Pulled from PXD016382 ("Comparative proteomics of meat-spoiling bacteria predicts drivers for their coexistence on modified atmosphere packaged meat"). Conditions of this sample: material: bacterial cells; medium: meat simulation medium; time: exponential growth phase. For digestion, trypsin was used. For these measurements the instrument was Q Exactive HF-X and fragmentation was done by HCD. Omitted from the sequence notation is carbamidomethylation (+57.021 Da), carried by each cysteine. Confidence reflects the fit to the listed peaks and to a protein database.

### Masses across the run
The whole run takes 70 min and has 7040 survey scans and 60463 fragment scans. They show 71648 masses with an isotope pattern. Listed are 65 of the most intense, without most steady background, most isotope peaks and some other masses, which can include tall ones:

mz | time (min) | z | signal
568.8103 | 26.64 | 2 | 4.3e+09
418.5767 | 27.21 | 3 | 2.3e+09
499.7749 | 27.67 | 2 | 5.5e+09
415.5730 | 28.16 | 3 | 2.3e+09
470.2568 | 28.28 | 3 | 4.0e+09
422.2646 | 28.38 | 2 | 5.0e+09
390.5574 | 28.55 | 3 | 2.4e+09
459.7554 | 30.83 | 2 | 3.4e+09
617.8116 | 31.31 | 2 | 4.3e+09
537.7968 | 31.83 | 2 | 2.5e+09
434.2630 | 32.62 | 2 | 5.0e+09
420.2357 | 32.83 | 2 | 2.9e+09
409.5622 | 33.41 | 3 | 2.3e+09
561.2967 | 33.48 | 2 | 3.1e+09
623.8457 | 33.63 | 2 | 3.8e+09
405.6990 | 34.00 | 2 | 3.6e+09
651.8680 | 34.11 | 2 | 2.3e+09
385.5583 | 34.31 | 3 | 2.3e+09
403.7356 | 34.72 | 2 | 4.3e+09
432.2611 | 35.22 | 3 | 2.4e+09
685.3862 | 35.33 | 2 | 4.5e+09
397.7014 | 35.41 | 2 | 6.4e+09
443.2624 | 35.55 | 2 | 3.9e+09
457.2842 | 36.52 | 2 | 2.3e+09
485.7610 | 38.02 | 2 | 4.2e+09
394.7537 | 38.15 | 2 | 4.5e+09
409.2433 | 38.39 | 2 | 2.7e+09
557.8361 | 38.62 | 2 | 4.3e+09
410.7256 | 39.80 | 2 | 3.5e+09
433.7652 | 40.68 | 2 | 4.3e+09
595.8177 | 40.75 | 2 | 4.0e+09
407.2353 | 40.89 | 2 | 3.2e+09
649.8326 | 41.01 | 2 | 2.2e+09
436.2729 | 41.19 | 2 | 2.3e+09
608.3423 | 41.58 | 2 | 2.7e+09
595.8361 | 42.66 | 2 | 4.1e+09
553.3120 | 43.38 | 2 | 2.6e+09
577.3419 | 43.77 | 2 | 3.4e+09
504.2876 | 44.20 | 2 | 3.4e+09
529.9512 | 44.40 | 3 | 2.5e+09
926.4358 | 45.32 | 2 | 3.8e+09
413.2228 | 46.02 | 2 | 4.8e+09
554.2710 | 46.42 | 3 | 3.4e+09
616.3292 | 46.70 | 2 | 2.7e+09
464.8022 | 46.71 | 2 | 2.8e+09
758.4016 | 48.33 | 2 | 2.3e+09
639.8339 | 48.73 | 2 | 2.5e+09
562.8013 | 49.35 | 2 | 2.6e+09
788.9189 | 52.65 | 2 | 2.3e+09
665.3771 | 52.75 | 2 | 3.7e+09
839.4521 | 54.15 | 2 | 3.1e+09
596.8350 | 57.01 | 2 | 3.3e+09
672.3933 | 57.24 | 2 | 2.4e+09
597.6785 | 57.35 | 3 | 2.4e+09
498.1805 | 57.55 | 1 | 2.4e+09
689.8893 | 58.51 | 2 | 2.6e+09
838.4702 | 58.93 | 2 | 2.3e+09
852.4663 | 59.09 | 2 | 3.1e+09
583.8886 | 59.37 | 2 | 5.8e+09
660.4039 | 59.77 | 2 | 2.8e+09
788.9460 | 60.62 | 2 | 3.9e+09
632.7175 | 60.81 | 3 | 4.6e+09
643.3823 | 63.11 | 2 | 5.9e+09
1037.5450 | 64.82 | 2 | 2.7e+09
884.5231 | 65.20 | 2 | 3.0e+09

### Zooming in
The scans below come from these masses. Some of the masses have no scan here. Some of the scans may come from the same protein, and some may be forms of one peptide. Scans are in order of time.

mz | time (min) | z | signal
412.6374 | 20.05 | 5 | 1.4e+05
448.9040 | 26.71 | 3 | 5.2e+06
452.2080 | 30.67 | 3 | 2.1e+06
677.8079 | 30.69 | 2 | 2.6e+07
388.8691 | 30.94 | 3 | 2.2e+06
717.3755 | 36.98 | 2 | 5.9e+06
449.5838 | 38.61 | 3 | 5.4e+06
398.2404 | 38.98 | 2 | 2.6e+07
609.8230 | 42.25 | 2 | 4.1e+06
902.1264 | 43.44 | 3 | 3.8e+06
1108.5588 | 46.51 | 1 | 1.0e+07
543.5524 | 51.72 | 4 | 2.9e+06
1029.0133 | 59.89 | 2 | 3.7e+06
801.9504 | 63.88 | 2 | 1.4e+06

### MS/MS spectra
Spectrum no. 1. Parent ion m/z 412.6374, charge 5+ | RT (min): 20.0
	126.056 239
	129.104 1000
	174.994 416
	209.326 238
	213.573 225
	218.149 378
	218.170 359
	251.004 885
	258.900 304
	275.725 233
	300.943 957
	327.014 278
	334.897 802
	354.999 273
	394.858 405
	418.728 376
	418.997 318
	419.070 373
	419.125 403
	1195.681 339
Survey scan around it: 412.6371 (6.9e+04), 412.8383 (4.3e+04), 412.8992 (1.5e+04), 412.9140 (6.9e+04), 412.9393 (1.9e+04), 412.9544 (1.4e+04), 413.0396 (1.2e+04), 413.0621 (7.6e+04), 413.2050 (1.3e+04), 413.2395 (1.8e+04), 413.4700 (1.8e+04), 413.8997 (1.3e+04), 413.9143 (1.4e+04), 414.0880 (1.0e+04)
Best candidate: none found

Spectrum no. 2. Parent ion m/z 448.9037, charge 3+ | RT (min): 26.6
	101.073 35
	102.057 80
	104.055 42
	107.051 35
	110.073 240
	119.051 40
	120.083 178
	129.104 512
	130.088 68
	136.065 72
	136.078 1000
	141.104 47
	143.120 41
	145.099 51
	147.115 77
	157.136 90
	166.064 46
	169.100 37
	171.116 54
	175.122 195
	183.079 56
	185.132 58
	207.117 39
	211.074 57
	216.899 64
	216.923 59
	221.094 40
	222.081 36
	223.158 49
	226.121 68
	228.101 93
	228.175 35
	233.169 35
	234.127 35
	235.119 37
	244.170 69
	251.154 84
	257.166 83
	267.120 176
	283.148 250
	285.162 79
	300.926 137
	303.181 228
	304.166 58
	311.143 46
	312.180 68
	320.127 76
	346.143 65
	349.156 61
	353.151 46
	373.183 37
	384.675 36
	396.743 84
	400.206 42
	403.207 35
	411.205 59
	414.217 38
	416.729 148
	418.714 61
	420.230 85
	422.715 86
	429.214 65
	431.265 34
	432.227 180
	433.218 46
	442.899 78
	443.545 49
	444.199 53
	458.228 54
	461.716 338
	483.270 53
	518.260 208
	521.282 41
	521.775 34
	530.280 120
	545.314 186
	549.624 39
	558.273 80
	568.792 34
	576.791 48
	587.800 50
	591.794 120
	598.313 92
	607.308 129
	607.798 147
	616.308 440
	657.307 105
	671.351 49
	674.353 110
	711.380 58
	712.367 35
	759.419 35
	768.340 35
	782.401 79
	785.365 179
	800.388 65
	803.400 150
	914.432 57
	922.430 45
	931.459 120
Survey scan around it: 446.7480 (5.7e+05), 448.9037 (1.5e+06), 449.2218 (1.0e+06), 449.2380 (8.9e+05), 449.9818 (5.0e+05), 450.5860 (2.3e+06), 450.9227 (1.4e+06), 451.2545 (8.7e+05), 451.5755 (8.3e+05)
Best candidate: IGDKQEELEQR
Chance of being right: 99%
Peak labels: imm(Q) at 101.07, imm(E) at 102.06, a2 at 143.12, b2 at 171.12, y1 at 175.12, y2 at 303.18, y10+++ at 411.21, y3-H2O at 414.22, internal GDKQ at 429.21, y3 at 432.23, prec-H2O+++ at 442.90, y8-H2O++ at 521.28, y8-NH3++ at 521.78, y8++ at 530.28, y4 at 545.31, b10-H2O++ at 576.79, y9++ at 587.80, y10-H2O++ at 607.31, y10-NH3++ at 607.80, y10++ at 616.31, b6 at 671.35, y5 at 674.35, b7 at 800.39, y6 at 803.40, y7-NH3 at 914.43, y7 at 931.46

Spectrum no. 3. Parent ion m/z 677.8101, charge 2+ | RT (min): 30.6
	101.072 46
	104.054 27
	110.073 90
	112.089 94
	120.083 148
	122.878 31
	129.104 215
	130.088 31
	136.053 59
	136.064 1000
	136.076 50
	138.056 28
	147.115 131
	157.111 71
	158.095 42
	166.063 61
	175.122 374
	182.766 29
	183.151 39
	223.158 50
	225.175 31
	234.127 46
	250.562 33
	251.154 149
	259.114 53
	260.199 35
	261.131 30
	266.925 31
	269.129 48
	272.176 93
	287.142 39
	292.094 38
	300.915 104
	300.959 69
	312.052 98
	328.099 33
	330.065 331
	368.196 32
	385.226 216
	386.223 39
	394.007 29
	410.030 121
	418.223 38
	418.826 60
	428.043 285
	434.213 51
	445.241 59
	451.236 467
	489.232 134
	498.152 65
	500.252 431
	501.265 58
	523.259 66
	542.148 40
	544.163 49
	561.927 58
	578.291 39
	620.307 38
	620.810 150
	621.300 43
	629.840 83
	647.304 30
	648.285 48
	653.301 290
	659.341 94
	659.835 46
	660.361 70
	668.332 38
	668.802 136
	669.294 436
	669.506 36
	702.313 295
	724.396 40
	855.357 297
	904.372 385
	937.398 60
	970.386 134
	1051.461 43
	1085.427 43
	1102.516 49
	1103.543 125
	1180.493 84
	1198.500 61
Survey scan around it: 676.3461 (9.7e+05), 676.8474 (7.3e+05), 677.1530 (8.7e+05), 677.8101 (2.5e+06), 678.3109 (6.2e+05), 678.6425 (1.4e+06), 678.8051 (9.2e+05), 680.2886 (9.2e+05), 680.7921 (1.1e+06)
Best candidate: RIDDSDSDFER
Chance of being right: 99%
Peak labels: imm(R-NH3) at 112.09, imm(F) at 120.08, y1-H2O at 157.11, y1-NH3 at 158.10, y1 at 175.12, b3-NH3 at 368.20, b3 at 385.23, y3-NH3 at 434.21, y3 at 451.24, b4 at 500.25, y5 at 653.30, prec-H2O++ at 668.80, prec-NH3++ at 669.29, b6 at 702.31, y7 at 855.36, b8 at 904.37, y8 at 970.39, b10 at 1180.49, y10 at 1198.50

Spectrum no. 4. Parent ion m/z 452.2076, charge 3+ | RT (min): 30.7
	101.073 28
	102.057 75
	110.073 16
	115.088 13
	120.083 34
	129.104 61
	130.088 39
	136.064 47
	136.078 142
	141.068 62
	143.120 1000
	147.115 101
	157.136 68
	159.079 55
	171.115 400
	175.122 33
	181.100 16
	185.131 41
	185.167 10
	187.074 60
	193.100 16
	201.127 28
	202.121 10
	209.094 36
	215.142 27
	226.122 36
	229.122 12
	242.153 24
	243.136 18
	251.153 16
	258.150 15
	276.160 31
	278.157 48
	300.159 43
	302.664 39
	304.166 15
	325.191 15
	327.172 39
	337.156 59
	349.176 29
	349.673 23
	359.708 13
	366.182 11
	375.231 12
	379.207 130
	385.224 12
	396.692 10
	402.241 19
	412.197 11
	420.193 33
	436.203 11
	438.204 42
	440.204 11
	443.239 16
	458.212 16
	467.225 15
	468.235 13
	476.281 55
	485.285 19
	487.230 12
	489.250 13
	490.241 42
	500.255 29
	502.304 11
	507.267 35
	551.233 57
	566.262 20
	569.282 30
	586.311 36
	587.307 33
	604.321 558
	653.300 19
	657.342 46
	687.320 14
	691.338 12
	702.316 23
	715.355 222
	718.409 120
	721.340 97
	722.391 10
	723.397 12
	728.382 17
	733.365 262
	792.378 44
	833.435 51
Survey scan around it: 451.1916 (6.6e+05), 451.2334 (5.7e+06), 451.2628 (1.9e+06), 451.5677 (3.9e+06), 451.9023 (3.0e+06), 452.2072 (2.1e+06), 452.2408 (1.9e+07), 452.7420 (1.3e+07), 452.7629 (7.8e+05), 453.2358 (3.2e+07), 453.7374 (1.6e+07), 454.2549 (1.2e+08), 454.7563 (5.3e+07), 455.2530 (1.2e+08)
The same neutral mass as scan 3, in a different charge state and at about the same time. Shared peaks include scan 3's b3, b4, b6, y1 and y5.
Best candidate: RIDDSDSDFER
Chance of being right: 90%
Peak labels: imm(E) at 102.06, imm(F) at 120.08, y1 at 175.12, y3++ at 226.12, y2 at 304.17, b3 at 385.22, b4 at 500.26, y4 at 566.26, b5-H2O at 569.28, y5 at 653.30, b6 at 702.32

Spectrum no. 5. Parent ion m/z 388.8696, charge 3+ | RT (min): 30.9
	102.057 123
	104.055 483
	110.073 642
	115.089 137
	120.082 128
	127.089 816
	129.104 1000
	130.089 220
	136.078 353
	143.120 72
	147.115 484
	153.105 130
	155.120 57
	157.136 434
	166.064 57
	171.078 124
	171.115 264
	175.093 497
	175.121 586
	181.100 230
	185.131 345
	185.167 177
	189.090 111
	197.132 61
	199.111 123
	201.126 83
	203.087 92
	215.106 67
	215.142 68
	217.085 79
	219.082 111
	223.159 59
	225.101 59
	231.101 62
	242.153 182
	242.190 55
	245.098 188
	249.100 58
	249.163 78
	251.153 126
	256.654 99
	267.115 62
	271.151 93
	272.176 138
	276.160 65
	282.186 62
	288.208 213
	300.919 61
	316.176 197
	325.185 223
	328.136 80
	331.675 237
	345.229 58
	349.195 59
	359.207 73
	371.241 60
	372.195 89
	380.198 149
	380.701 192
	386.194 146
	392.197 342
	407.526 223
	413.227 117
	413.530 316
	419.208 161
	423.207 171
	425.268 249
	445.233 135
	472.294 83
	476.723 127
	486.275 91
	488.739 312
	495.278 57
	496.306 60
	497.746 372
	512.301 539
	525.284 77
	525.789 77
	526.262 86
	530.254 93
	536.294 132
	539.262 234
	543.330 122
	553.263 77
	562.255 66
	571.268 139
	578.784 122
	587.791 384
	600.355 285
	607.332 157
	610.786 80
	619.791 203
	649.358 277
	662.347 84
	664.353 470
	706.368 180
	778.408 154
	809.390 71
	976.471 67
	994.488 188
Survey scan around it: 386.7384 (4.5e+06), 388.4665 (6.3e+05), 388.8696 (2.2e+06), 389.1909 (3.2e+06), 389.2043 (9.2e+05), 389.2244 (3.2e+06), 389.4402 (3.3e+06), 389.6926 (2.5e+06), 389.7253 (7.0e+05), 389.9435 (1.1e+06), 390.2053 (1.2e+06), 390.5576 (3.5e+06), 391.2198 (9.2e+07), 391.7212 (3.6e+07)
Best candidate: IVDMGGKDAMK
Chance of being right: 90%
Peak labels: imm(M) at 104.06, y1-H2O at 129.10, y1-NH3 at 130.09, y1 at 147.12, a2 at 185.17, y3 at 349.20, y8++ at 419.21, y9++ at 476.72, y10++ at 526.26, y7 at 706.37
Likely interfering peptide: LAMPM[Oxidation]SEEHSHLR/4 at m/z 389.19, with y1 at 175.12, b2 at 185.13, y2 at 288.21, b3 at 316.18, b4 at 413.23, y3 at 425.27, y4 at 512.30, y6 at 778.41, y8 at 994.49

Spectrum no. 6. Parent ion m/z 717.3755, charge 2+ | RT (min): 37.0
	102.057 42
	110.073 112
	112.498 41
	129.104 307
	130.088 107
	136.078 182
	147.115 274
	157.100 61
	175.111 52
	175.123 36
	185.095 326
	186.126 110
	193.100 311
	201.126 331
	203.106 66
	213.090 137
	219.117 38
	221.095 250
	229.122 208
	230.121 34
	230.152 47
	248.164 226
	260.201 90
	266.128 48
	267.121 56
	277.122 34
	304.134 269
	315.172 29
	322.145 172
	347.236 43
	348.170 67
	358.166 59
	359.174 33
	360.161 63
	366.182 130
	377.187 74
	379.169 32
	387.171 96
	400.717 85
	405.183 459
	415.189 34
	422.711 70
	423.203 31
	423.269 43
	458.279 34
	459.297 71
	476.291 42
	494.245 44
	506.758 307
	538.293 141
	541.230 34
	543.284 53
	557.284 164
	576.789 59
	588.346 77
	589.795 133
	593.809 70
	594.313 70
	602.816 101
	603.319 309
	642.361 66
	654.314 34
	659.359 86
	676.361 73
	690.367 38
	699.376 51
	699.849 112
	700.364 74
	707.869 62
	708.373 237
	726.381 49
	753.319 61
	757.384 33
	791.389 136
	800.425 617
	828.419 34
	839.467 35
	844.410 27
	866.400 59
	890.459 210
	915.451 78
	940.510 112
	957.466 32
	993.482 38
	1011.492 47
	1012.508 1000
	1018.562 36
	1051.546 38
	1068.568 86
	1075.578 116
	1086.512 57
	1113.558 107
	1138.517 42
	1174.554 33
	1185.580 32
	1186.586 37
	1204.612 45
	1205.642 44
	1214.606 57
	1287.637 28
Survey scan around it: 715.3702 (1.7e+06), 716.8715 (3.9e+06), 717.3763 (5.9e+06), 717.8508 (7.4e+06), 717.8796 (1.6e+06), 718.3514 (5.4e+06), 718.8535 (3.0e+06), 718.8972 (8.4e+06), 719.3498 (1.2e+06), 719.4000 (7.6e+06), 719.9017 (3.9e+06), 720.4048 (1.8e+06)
Best candidate: EVHQTLSTDYIK
Chance of being right: 99%
Peak labels: a1 at 102.06, imm(H) at 110.07, y1-H2O at 129.10, y1-NH3 at 130.09, imm(Y) at 136.08, y1 at 147.12, a2 at 201.13, b2 at 229.12, y2 at 260.20, b3-H2O at 348.17, b3 at 366.18, y3 at 423.27, b4 at 494.25, y4 at 538.29, y10-H2O++ at 594.31, y10++ at 603.32, b6-H2O at 690.37, b6 at 708.37, y6 at 726.38, y7 at 839.47, y8 at 940.51, b9-H2O at 993.48, b9 at 1011.49, y9-NH3 at 1051.55, y9 at 1068.57, b10 at 1174.55, y10 at 1205.64, b11 at 1287.64
Likely interfering peptide: DLEGKVDAEEVTK/2 at m/z 716.87, with y2 at 248.16, y3 at 347.24, b3 at 358.17, b4 at 415.19, b5 at 543.28, y6 at 676.36, b7 at 757.38, y7 at 791.39, b8 at 828.42, y8 at 890.46, b9 at 957.47, y9 at 1018.56, y10 at 1075.58, b10 at 1086.51, b11 at 1185.58

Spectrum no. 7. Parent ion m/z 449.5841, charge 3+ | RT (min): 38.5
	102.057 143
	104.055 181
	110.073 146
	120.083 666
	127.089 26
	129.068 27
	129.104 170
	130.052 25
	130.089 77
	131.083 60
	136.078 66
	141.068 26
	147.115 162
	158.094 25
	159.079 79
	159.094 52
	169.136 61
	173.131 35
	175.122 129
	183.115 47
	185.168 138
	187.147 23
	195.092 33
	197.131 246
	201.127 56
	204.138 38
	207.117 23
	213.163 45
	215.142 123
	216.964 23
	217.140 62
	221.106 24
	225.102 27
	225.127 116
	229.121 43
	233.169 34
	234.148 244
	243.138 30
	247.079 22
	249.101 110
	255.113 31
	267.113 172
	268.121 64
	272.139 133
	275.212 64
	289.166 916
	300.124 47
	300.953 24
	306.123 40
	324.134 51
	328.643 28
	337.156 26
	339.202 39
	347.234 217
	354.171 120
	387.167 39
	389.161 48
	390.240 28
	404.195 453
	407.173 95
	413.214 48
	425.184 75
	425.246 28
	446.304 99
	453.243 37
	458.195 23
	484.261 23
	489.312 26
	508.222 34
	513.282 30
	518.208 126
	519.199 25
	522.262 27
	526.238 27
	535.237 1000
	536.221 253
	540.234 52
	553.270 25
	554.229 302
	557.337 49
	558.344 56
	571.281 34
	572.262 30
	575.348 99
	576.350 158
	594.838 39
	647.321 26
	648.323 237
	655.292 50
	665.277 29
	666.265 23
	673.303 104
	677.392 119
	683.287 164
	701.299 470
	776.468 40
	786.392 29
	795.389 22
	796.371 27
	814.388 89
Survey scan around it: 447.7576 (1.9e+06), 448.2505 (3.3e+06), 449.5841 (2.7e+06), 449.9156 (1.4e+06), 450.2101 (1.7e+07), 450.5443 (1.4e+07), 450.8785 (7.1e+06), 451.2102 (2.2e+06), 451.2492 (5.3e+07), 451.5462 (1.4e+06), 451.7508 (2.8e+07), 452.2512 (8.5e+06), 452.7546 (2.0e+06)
Best candidate: TGPSDLVTSVDKK
Chance of being right: 90%
Peak labels: y1-H2O at 129.10, y1-NH3 at 130.09, a2 at 131.08, b2-H2O at 141.07, y1 at 147.12, b2 at 159.08, y2 at 275.21, y6++ at 339.20, y3 at 390.24, b5 at 458.20, y4 at 489.31, b6-H2O at 553.27, b6 at 571.28, y11++ at 594.84, y6 at 677.39, y7 at 776.47
Likely interfering peptide: EHGTEFLMDNR/3 at m/z 450.21, with y1 at 175.12, b2 at 267.11, y2 at 289.17, b3 at 324.13, y3 at 404.20, b4 at 425.18, y4 at 535.24, b5 at 554.23, y5 at 648.32, b6 at 701.30, y6 at 795.39, b7 at 814.39

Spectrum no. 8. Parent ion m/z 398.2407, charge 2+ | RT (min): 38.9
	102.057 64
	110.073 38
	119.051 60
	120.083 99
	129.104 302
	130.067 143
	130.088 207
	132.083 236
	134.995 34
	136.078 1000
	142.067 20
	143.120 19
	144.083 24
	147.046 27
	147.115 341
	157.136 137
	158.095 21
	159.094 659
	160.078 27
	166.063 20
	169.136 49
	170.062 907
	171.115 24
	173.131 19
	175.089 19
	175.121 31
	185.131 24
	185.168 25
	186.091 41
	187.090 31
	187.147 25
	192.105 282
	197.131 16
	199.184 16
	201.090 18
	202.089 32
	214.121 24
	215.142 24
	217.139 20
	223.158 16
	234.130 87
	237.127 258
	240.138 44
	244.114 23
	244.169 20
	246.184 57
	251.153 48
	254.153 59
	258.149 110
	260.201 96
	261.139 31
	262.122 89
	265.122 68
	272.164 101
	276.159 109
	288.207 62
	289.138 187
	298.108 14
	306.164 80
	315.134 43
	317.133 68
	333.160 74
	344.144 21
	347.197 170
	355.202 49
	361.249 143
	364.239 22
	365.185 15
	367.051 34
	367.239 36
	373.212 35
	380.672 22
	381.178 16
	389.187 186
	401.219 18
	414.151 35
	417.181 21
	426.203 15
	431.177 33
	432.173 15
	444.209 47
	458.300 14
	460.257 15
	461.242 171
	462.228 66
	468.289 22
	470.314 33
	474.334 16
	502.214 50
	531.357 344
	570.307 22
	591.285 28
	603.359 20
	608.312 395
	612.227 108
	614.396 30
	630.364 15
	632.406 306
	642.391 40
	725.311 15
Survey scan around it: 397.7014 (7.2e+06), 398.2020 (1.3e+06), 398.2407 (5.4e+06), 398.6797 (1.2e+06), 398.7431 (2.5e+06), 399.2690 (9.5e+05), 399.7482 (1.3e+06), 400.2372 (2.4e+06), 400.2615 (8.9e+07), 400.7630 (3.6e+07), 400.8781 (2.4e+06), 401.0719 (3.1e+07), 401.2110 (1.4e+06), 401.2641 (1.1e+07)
Best candidate: YTGITLK
Chance of being right: 99%
Peak labels: y1-H2O at 129.10, y1-NH3 at 130.09, imm(Y) at 136.08, y1 at 147.12, a2 at 237.13, internal TGI-H2O at 254.15, y2 at 260.20, b2 at 265.12, internal TGI at 272.16, y3 at 361.25, internal TGIT at 373.21, y4 at 474.33, y5 at 531.36, y6-H2O at 614.40, y6 at 632.41

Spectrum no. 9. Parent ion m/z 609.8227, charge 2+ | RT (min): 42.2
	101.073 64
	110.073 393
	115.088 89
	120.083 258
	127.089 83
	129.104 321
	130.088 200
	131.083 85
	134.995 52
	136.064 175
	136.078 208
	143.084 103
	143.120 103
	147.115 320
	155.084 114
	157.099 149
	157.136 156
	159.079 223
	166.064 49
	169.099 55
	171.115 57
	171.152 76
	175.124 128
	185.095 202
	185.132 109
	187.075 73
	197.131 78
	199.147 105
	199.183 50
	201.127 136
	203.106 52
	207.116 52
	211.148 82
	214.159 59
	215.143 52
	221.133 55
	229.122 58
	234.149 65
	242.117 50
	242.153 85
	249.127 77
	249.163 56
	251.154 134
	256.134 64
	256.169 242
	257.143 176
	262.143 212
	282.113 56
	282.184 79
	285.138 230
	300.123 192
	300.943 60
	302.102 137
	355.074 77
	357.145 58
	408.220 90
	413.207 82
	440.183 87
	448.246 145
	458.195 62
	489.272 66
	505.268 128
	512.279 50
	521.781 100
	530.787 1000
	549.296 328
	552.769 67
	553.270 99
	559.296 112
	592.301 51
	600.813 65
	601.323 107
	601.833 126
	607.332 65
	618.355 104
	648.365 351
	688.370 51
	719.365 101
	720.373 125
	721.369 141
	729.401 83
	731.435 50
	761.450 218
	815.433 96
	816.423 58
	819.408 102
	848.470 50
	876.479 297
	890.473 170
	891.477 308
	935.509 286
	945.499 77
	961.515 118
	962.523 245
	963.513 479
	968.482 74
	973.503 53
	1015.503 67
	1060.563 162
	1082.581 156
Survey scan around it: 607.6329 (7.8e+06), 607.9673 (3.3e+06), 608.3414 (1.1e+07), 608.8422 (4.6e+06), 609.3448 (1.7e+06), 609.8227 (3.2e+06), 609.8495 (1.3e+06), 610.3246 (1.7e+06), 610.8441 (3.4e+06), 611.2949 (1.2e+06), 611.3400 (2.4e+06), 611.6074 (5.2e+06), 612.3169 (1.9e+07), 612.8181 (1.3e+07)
Relative to scan 7, the neutral mass is about 128.10 Da lighter. Shared peaks include scan 7's b2, b5 and y1. Moved by the same mass, divided by the ion's charge: scan 7's y3 to 262.14 (y2 here), y6 to 549.30 (y5 here), y7 to 648.37 (y6 here), y11++ to 530.79 (y10++ here).
Best candidate: TGPSDLVTSVDK
Chance of being right: 99%
Peak labels: y1-H2O at 129.10, y1-NH3 at 130.09, a2 at 131.08, y1 at 147.12, b2 at 159.08, internal GPS at 242.12, b3 at 256.13, y2 at 262.14, internal PSD-H2O at 282.11, internal PSD at 300.12, internal GPSD at 357.15, internal PSDL at 413.21, b5-H2O at 440.18, y4 at 448.25, b5 at 458.20, internal PSDLV at 512.28, y10-H2O++ at 521.78, y10++ at 530.79, y5 at 549.30, b6-H2O at 553.27, y11++ at 559.30, prec-H2O++ at 600.81, y6 at 648.37, y7 at 761.45, y8 at 876.48, y9-H2O at 945.50, y9 at 963.51, y10 at 1060.56

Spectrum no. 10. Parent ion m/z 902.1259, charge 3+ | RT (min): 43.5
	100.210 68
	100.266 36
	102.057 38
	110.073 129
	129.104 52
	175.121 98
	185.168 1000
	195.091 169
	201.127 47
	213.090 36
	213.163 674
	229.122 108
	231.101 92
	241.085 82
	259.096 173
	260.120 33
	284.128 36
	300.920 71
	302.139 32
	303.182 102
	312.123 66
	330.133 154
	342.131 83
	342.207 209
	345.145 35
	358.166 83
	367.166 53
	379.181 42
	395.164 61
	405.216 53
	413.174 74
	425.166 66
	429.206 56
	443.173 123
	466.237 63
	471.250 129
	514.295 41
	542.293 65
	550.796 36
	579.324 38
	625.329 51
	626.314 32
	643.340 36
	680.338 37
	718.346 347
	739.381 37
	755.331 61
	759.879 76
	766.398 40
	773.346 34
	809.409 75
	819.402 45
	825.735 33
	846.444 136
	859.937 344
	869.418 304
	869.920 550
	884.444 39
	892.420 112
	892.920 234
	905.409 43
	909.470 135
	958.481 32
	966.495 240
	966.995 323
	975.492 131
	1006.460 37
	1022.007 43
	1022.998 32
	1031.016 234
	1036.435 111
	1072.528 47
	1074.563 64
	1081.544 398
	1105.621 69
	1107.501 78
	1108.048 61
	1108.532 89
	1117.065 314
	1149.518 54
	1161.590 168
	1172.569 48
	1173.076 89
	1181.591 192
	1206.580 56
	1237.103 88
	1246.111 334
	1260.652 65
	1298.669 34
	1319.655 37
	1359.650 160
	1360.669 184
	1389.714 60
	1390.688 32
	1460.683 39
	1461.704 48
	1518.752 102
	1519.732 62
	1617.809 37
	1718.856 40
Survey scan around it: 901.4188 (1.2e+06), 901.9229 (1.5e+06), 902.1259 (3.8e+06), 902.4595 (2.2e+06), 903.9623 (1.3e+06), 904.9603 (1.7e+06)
Best candidate: LVEEATENVTVEEVSVEKPSETER with an M+1 precursor
Chance of being right: 99%
Peak labels: imm(E) at 102.06, y1 at 175.12, a2 at 185.17, internal VT at 201.13, internal TE-H2O at 213.09, b2 at 213.16, internal VE at 229.12, internal TE at 231.10, internal EE-H2O at 241.09, internal EE at 259.10, internal EAT-H2O at 284.13, internal EAT at 302.14, internal EEA-H2O at 312.12, internal EEA at 330.13, b3 at 342.21, internal TEN at 345.15, internal VEE at 358.17, y3 at 405.22, internal VEEA at 429.21, b4 at 471.25, a5 at 514.30, b5 at 542.29, b6-H2O at 625.33, b6 at 643.34, y6 at 718.35, y13++ at 759.88, y14++ at 809.41, y7 at 846.44, y15++ at 859.94, y16++ at 909.47, y17++ at 966.50, y17++ isotope at 967.00, y8 at 975.49, y18-H2O++ at 1022.01, y18++ at 1031.02, y19-H2O++ at 1072.53, y9 at 1074.56, y19++ at 1081.54, y20-H2O++ at 1108.05, y20++ at 1117.07, y10 at 1161.59, y21-H2O++ at 1172.57, y21-NH3++ at 1173.08, y21++ at 1181.59, y22-H2O++ at 1237.10, y22++ at 1246.11, y11 at 1260.65, y12 at 1389.71, y13 at 1518.75, y14 at 1617.81, y15 at 1718.86

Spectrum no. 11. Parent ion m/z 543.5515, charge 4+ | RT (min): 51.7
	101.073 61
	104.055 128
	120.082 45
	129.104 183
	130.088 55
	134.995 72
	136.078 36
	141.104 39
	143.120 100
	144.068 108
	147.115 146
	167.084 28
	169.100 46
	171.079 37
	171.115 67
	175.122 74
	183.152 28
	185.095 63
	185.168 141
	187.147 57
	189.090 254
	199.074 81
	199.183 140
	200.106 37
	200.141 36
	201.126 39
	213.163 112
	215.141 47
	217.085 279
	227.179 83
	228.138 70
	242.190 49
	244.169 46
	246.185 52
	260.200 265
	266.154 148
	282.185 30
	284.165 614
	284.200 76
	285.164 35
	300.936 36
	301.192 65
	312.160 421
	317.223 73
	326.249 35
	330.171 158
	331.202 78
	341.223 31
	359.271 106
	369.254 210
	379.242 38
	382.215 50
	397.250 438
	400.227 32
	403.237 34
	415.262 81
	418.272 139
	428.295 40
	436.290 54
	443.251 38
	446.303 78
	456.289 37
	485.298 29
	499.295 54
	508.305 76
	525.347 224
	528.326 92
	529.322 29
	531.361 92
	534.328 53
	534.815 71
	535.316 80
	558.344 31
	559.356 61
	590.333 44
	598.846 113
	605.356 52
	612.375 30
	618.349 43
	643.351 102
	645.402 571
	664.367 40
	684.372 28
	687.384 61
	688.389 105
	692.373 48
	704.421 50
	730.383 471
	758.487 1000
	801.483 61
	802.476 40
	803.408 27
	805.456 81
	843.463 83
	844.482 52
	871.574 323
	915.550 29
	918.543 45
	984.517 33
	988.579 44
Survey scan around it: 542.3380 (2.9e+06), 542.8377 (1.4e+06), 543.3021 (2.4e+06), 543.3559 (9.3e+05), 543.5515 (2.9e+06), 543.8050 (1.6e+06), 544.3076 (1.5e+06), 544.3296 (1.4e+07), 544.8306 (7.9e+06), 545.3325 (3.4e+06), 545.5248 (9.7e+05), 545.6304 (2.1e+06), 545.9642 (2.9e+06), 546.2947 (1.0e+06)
Best candidate: VLKDDKNIAAQMLSDINGPK with an M+1 precursor
Chance of being right: 99%
Peak labels: imm(Q) at 101.07, imm(M) at 104.06, y1-H2O at 129.10, y1-NH3 at 130.09, y1 at 147.12, a2 at 185.17, b2 at 213.16, y2 at 244.17, y3-NH3 at 284.17, y3 at 301.19, internal INGP at 382.22, a4 at 428.30, b12+++ at 443.25, b4 at 456.29, b9++ at 499.30, y5 at 528.33, b10++ at 534.82, b10++ isotope at 535.32, b11-NH3++ at 590.33, b11++ at 598.85, y6 at 643.35, b12++ at 664.37, y7 at 730.38, y8 at 843.46

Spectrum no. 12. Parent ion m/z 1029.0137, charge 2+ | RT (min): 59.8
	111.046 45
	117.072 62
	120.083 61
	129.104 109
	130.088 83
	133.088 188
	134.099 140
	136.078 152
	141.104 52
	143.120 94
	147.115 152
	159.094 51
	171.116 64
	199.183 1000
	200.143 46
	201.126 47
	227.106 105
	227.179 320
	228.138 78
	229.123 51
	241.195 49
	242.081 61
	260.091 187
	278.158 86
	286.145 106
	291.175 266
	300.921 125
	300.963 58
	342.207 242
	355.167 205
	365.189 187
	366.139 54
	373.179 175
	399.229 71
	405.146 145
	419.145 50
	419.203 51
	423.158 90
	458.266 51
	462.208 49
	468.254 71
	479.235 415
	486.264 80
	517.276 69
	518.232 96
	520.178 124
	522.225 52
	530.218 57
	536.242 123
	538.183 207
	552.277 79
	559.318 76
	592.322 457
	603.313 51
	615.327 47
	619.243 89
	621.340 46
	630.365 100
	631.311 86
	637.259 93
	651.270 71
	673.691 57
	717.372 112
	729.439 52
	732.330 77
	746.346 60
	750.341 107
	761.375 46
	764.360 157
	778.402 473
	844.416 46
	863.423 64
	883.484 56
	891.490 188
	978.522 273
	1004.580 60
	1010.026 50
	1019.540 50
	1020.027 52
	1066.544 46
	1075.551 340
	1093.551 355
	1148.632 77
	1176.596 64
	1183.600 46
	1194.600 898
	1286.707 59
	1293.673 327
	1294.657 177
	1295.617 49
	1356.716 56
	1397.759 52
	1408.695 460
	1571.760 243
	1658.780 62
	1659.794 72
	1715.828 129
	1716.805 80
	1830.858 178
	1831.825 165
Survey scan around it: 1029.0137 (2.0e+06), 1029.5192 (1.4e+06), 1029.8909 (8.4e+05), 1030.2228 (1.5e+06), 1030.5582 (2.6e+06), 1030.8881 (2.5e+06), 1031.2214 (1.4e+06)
Best candidate: LIDGSYDVTDSLWLNSMK
Chance of being right: 99%
Peak labels: y1-H2O at 129.10, y1-NH3 at 130.09, imm(Y) at 136.08, y1 at 147.12, imm(W) at 159.09, a2 at 199.18, internal LN-CO at 200.14, internal VT at 201.13, b2 at 227.18, internal LN at 228.14, internal ID at 229.12, internal DGS-H2O at 242.08, internal DGS at 260.09, y2 at 278.16, internal IDG at 286.15, b3 at 342.21, y3 at 365.19, internal IDGS at 373.18, b4 at 399.23, internal DGSY at 423.16, a5 at 458.27, y4-NH3 at 462.21, b5-H2O at 468.25, y4 at 479.24, b5 at 486.26, y5 at 592.32, b6-H2O at 631.31, b7-H2O at 746.35, y6-NH3 at 761.38, b7 at 764.36, y6 at 778.40, b8 at 863.42, y7 at 891.49, y8 at 978.52, y9-H2O at 1075.55, y9 at 1093.55, y10-H2O at 1176.60, y10 at 1194.60, y11 at 1293.67, y12 at 1408.70, y13 at 1571.76, y14 at 1658.78, y14 isotope at 1659.79, y15 at 1715.83, y16 at 1830.86

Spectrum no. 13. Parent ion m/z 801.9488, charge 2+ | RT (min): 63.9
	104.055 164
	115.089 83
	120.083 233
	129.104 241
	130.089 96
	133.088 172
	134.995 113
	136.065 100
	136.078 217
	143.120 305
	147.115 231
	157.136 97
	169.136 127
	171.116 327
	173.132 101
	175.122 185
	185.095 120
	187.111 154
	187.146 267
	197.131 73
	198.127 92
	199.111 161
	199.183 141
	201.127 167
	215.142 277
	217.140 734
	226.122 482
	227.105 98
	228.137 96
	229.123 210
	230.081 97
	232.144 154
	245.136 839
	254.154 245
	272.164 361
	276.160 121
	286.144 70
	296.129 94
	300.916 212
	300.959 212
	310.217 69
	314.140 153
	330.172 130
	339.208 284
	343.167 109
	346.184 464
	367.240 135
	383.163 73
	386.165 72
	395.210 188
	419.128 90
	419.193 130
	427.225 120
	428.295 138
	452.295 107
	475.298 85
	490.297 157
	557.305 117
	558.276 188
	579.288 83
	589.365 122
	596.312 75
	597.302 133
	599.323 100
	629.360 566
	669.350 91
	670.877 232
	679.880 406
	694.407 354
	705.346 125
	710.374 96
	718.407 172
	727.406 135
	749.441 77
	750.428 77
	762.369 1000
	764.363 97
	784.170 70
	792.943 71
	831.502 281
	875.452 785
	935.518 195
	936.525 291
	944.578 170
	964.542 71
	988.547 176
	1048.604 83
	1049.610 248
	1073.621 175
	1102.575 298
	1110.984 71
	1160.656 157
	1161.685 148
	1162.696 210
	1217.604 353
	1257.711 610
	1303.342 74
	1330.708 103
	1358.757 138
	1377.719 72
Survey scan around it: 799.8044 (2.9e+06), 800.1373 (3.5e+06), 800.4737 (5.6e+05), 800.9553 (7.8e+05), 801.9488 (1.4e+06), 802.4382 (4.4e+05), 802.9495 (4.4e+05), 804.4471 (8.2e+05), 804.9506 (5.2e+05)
Best candidate: MLTPSEILEVTIEK
Chance of being right: 99%
Peak labels: imm(M) at 104.06, y1-H2O at 129.10, y1-NH3 at 130.09, y1 at 147.12, a2 at 217.14, b2 at 245.14, y2 at 276.16, internal TPS at 286.14, internal PSE-H2O at 296.13, internal PSE at 314.14, internal SEI at 330.17, b3 at 346.18, internal PSEI at 427.23, y4 at 490.30, y5 at 589.37, y11++ at 629.36, internal PSEILE at 669.35, y12-H2O++ at 670.88, y12++ at 679.88, y6 at 718.41, prec-H2O++ at 792.94, y7 at 831.50, y8 at 944.58, y9 at 1073.62, y10 at 1160.66, y11 at 1257.71, y12 at 1358.76

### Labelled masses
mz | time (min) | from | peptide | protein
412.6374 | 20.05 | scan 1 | unassigned | -
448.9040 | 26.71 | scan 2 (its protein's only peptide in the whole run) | IGDKQEELEQR | Putative ABC transporter, ATP-binding protein (A0A2X0S8J4) (rests on one peptide)
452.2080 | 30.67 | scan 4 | RIDDSDSDFER | Uncharacterized protein (A0A1D2L5Z1)
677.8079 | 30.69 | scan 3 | RIDDSDSDFER | Uncharacterized protein (A0A1D2L5Z1)
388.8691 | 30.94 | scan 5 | IVDMGGKDAMK | Uncharacterized protein (A0A1D2L5Z1)
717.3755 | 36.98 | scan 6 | EVHQTLSTDYIK | Inositol monophosphatase (A0A1D2K4R8)
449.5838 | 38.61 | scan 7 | TGPSDLVTSVDKK | Inositol monophosphatase (A0A1D2K4R8)
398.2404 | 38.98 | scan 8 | YTGITLK | Uncharacterized protein (A0A1D2L5Z1)
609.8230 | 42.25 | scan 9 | TGPSDLVTSVDK | Inositol monophosphatase (A0A1D2K4R8)
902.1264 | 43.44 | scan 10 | LVEEATENVTVEEVSVEKPSETER with an M+1 precursor | Uncharacterized protein (A0A1D2L5Z1)
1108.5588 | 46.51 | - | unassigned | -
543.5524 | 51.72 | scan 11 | VLKDDKNIAAQMLSDINGPK with an M+1 precursor | Uncharacterized protein (A0A1D2L5Z1)
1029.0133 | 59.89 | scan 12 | LIDGSYDVTDSLWLNSMK | Uncharacterized protein (A0A1D2L5Z1)
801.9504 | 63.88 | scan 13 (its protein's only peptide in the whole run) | MLTPSEILEVTIEK | Formate-nitrite transporter (A0A1D2K3D2) (rests on one peptide)

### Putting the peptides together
- Scans 3, 4, 5, 8, 10, 11 and 12: 6 peptides of Uncharacterized protein (CNY62_00430, A0A1D2L5Z1). These scans cover residues 24-47, 171-190, 315-332, 431-441, 487-493 and 503-513 of its 516 residues.
- Scans 6, 7 and 9: 3 peptides of Inositol monophosphatase (CNY62_02310, A0A1D2K4R8). These scans cover residues 36-48 and 248-259 of its 264 residues.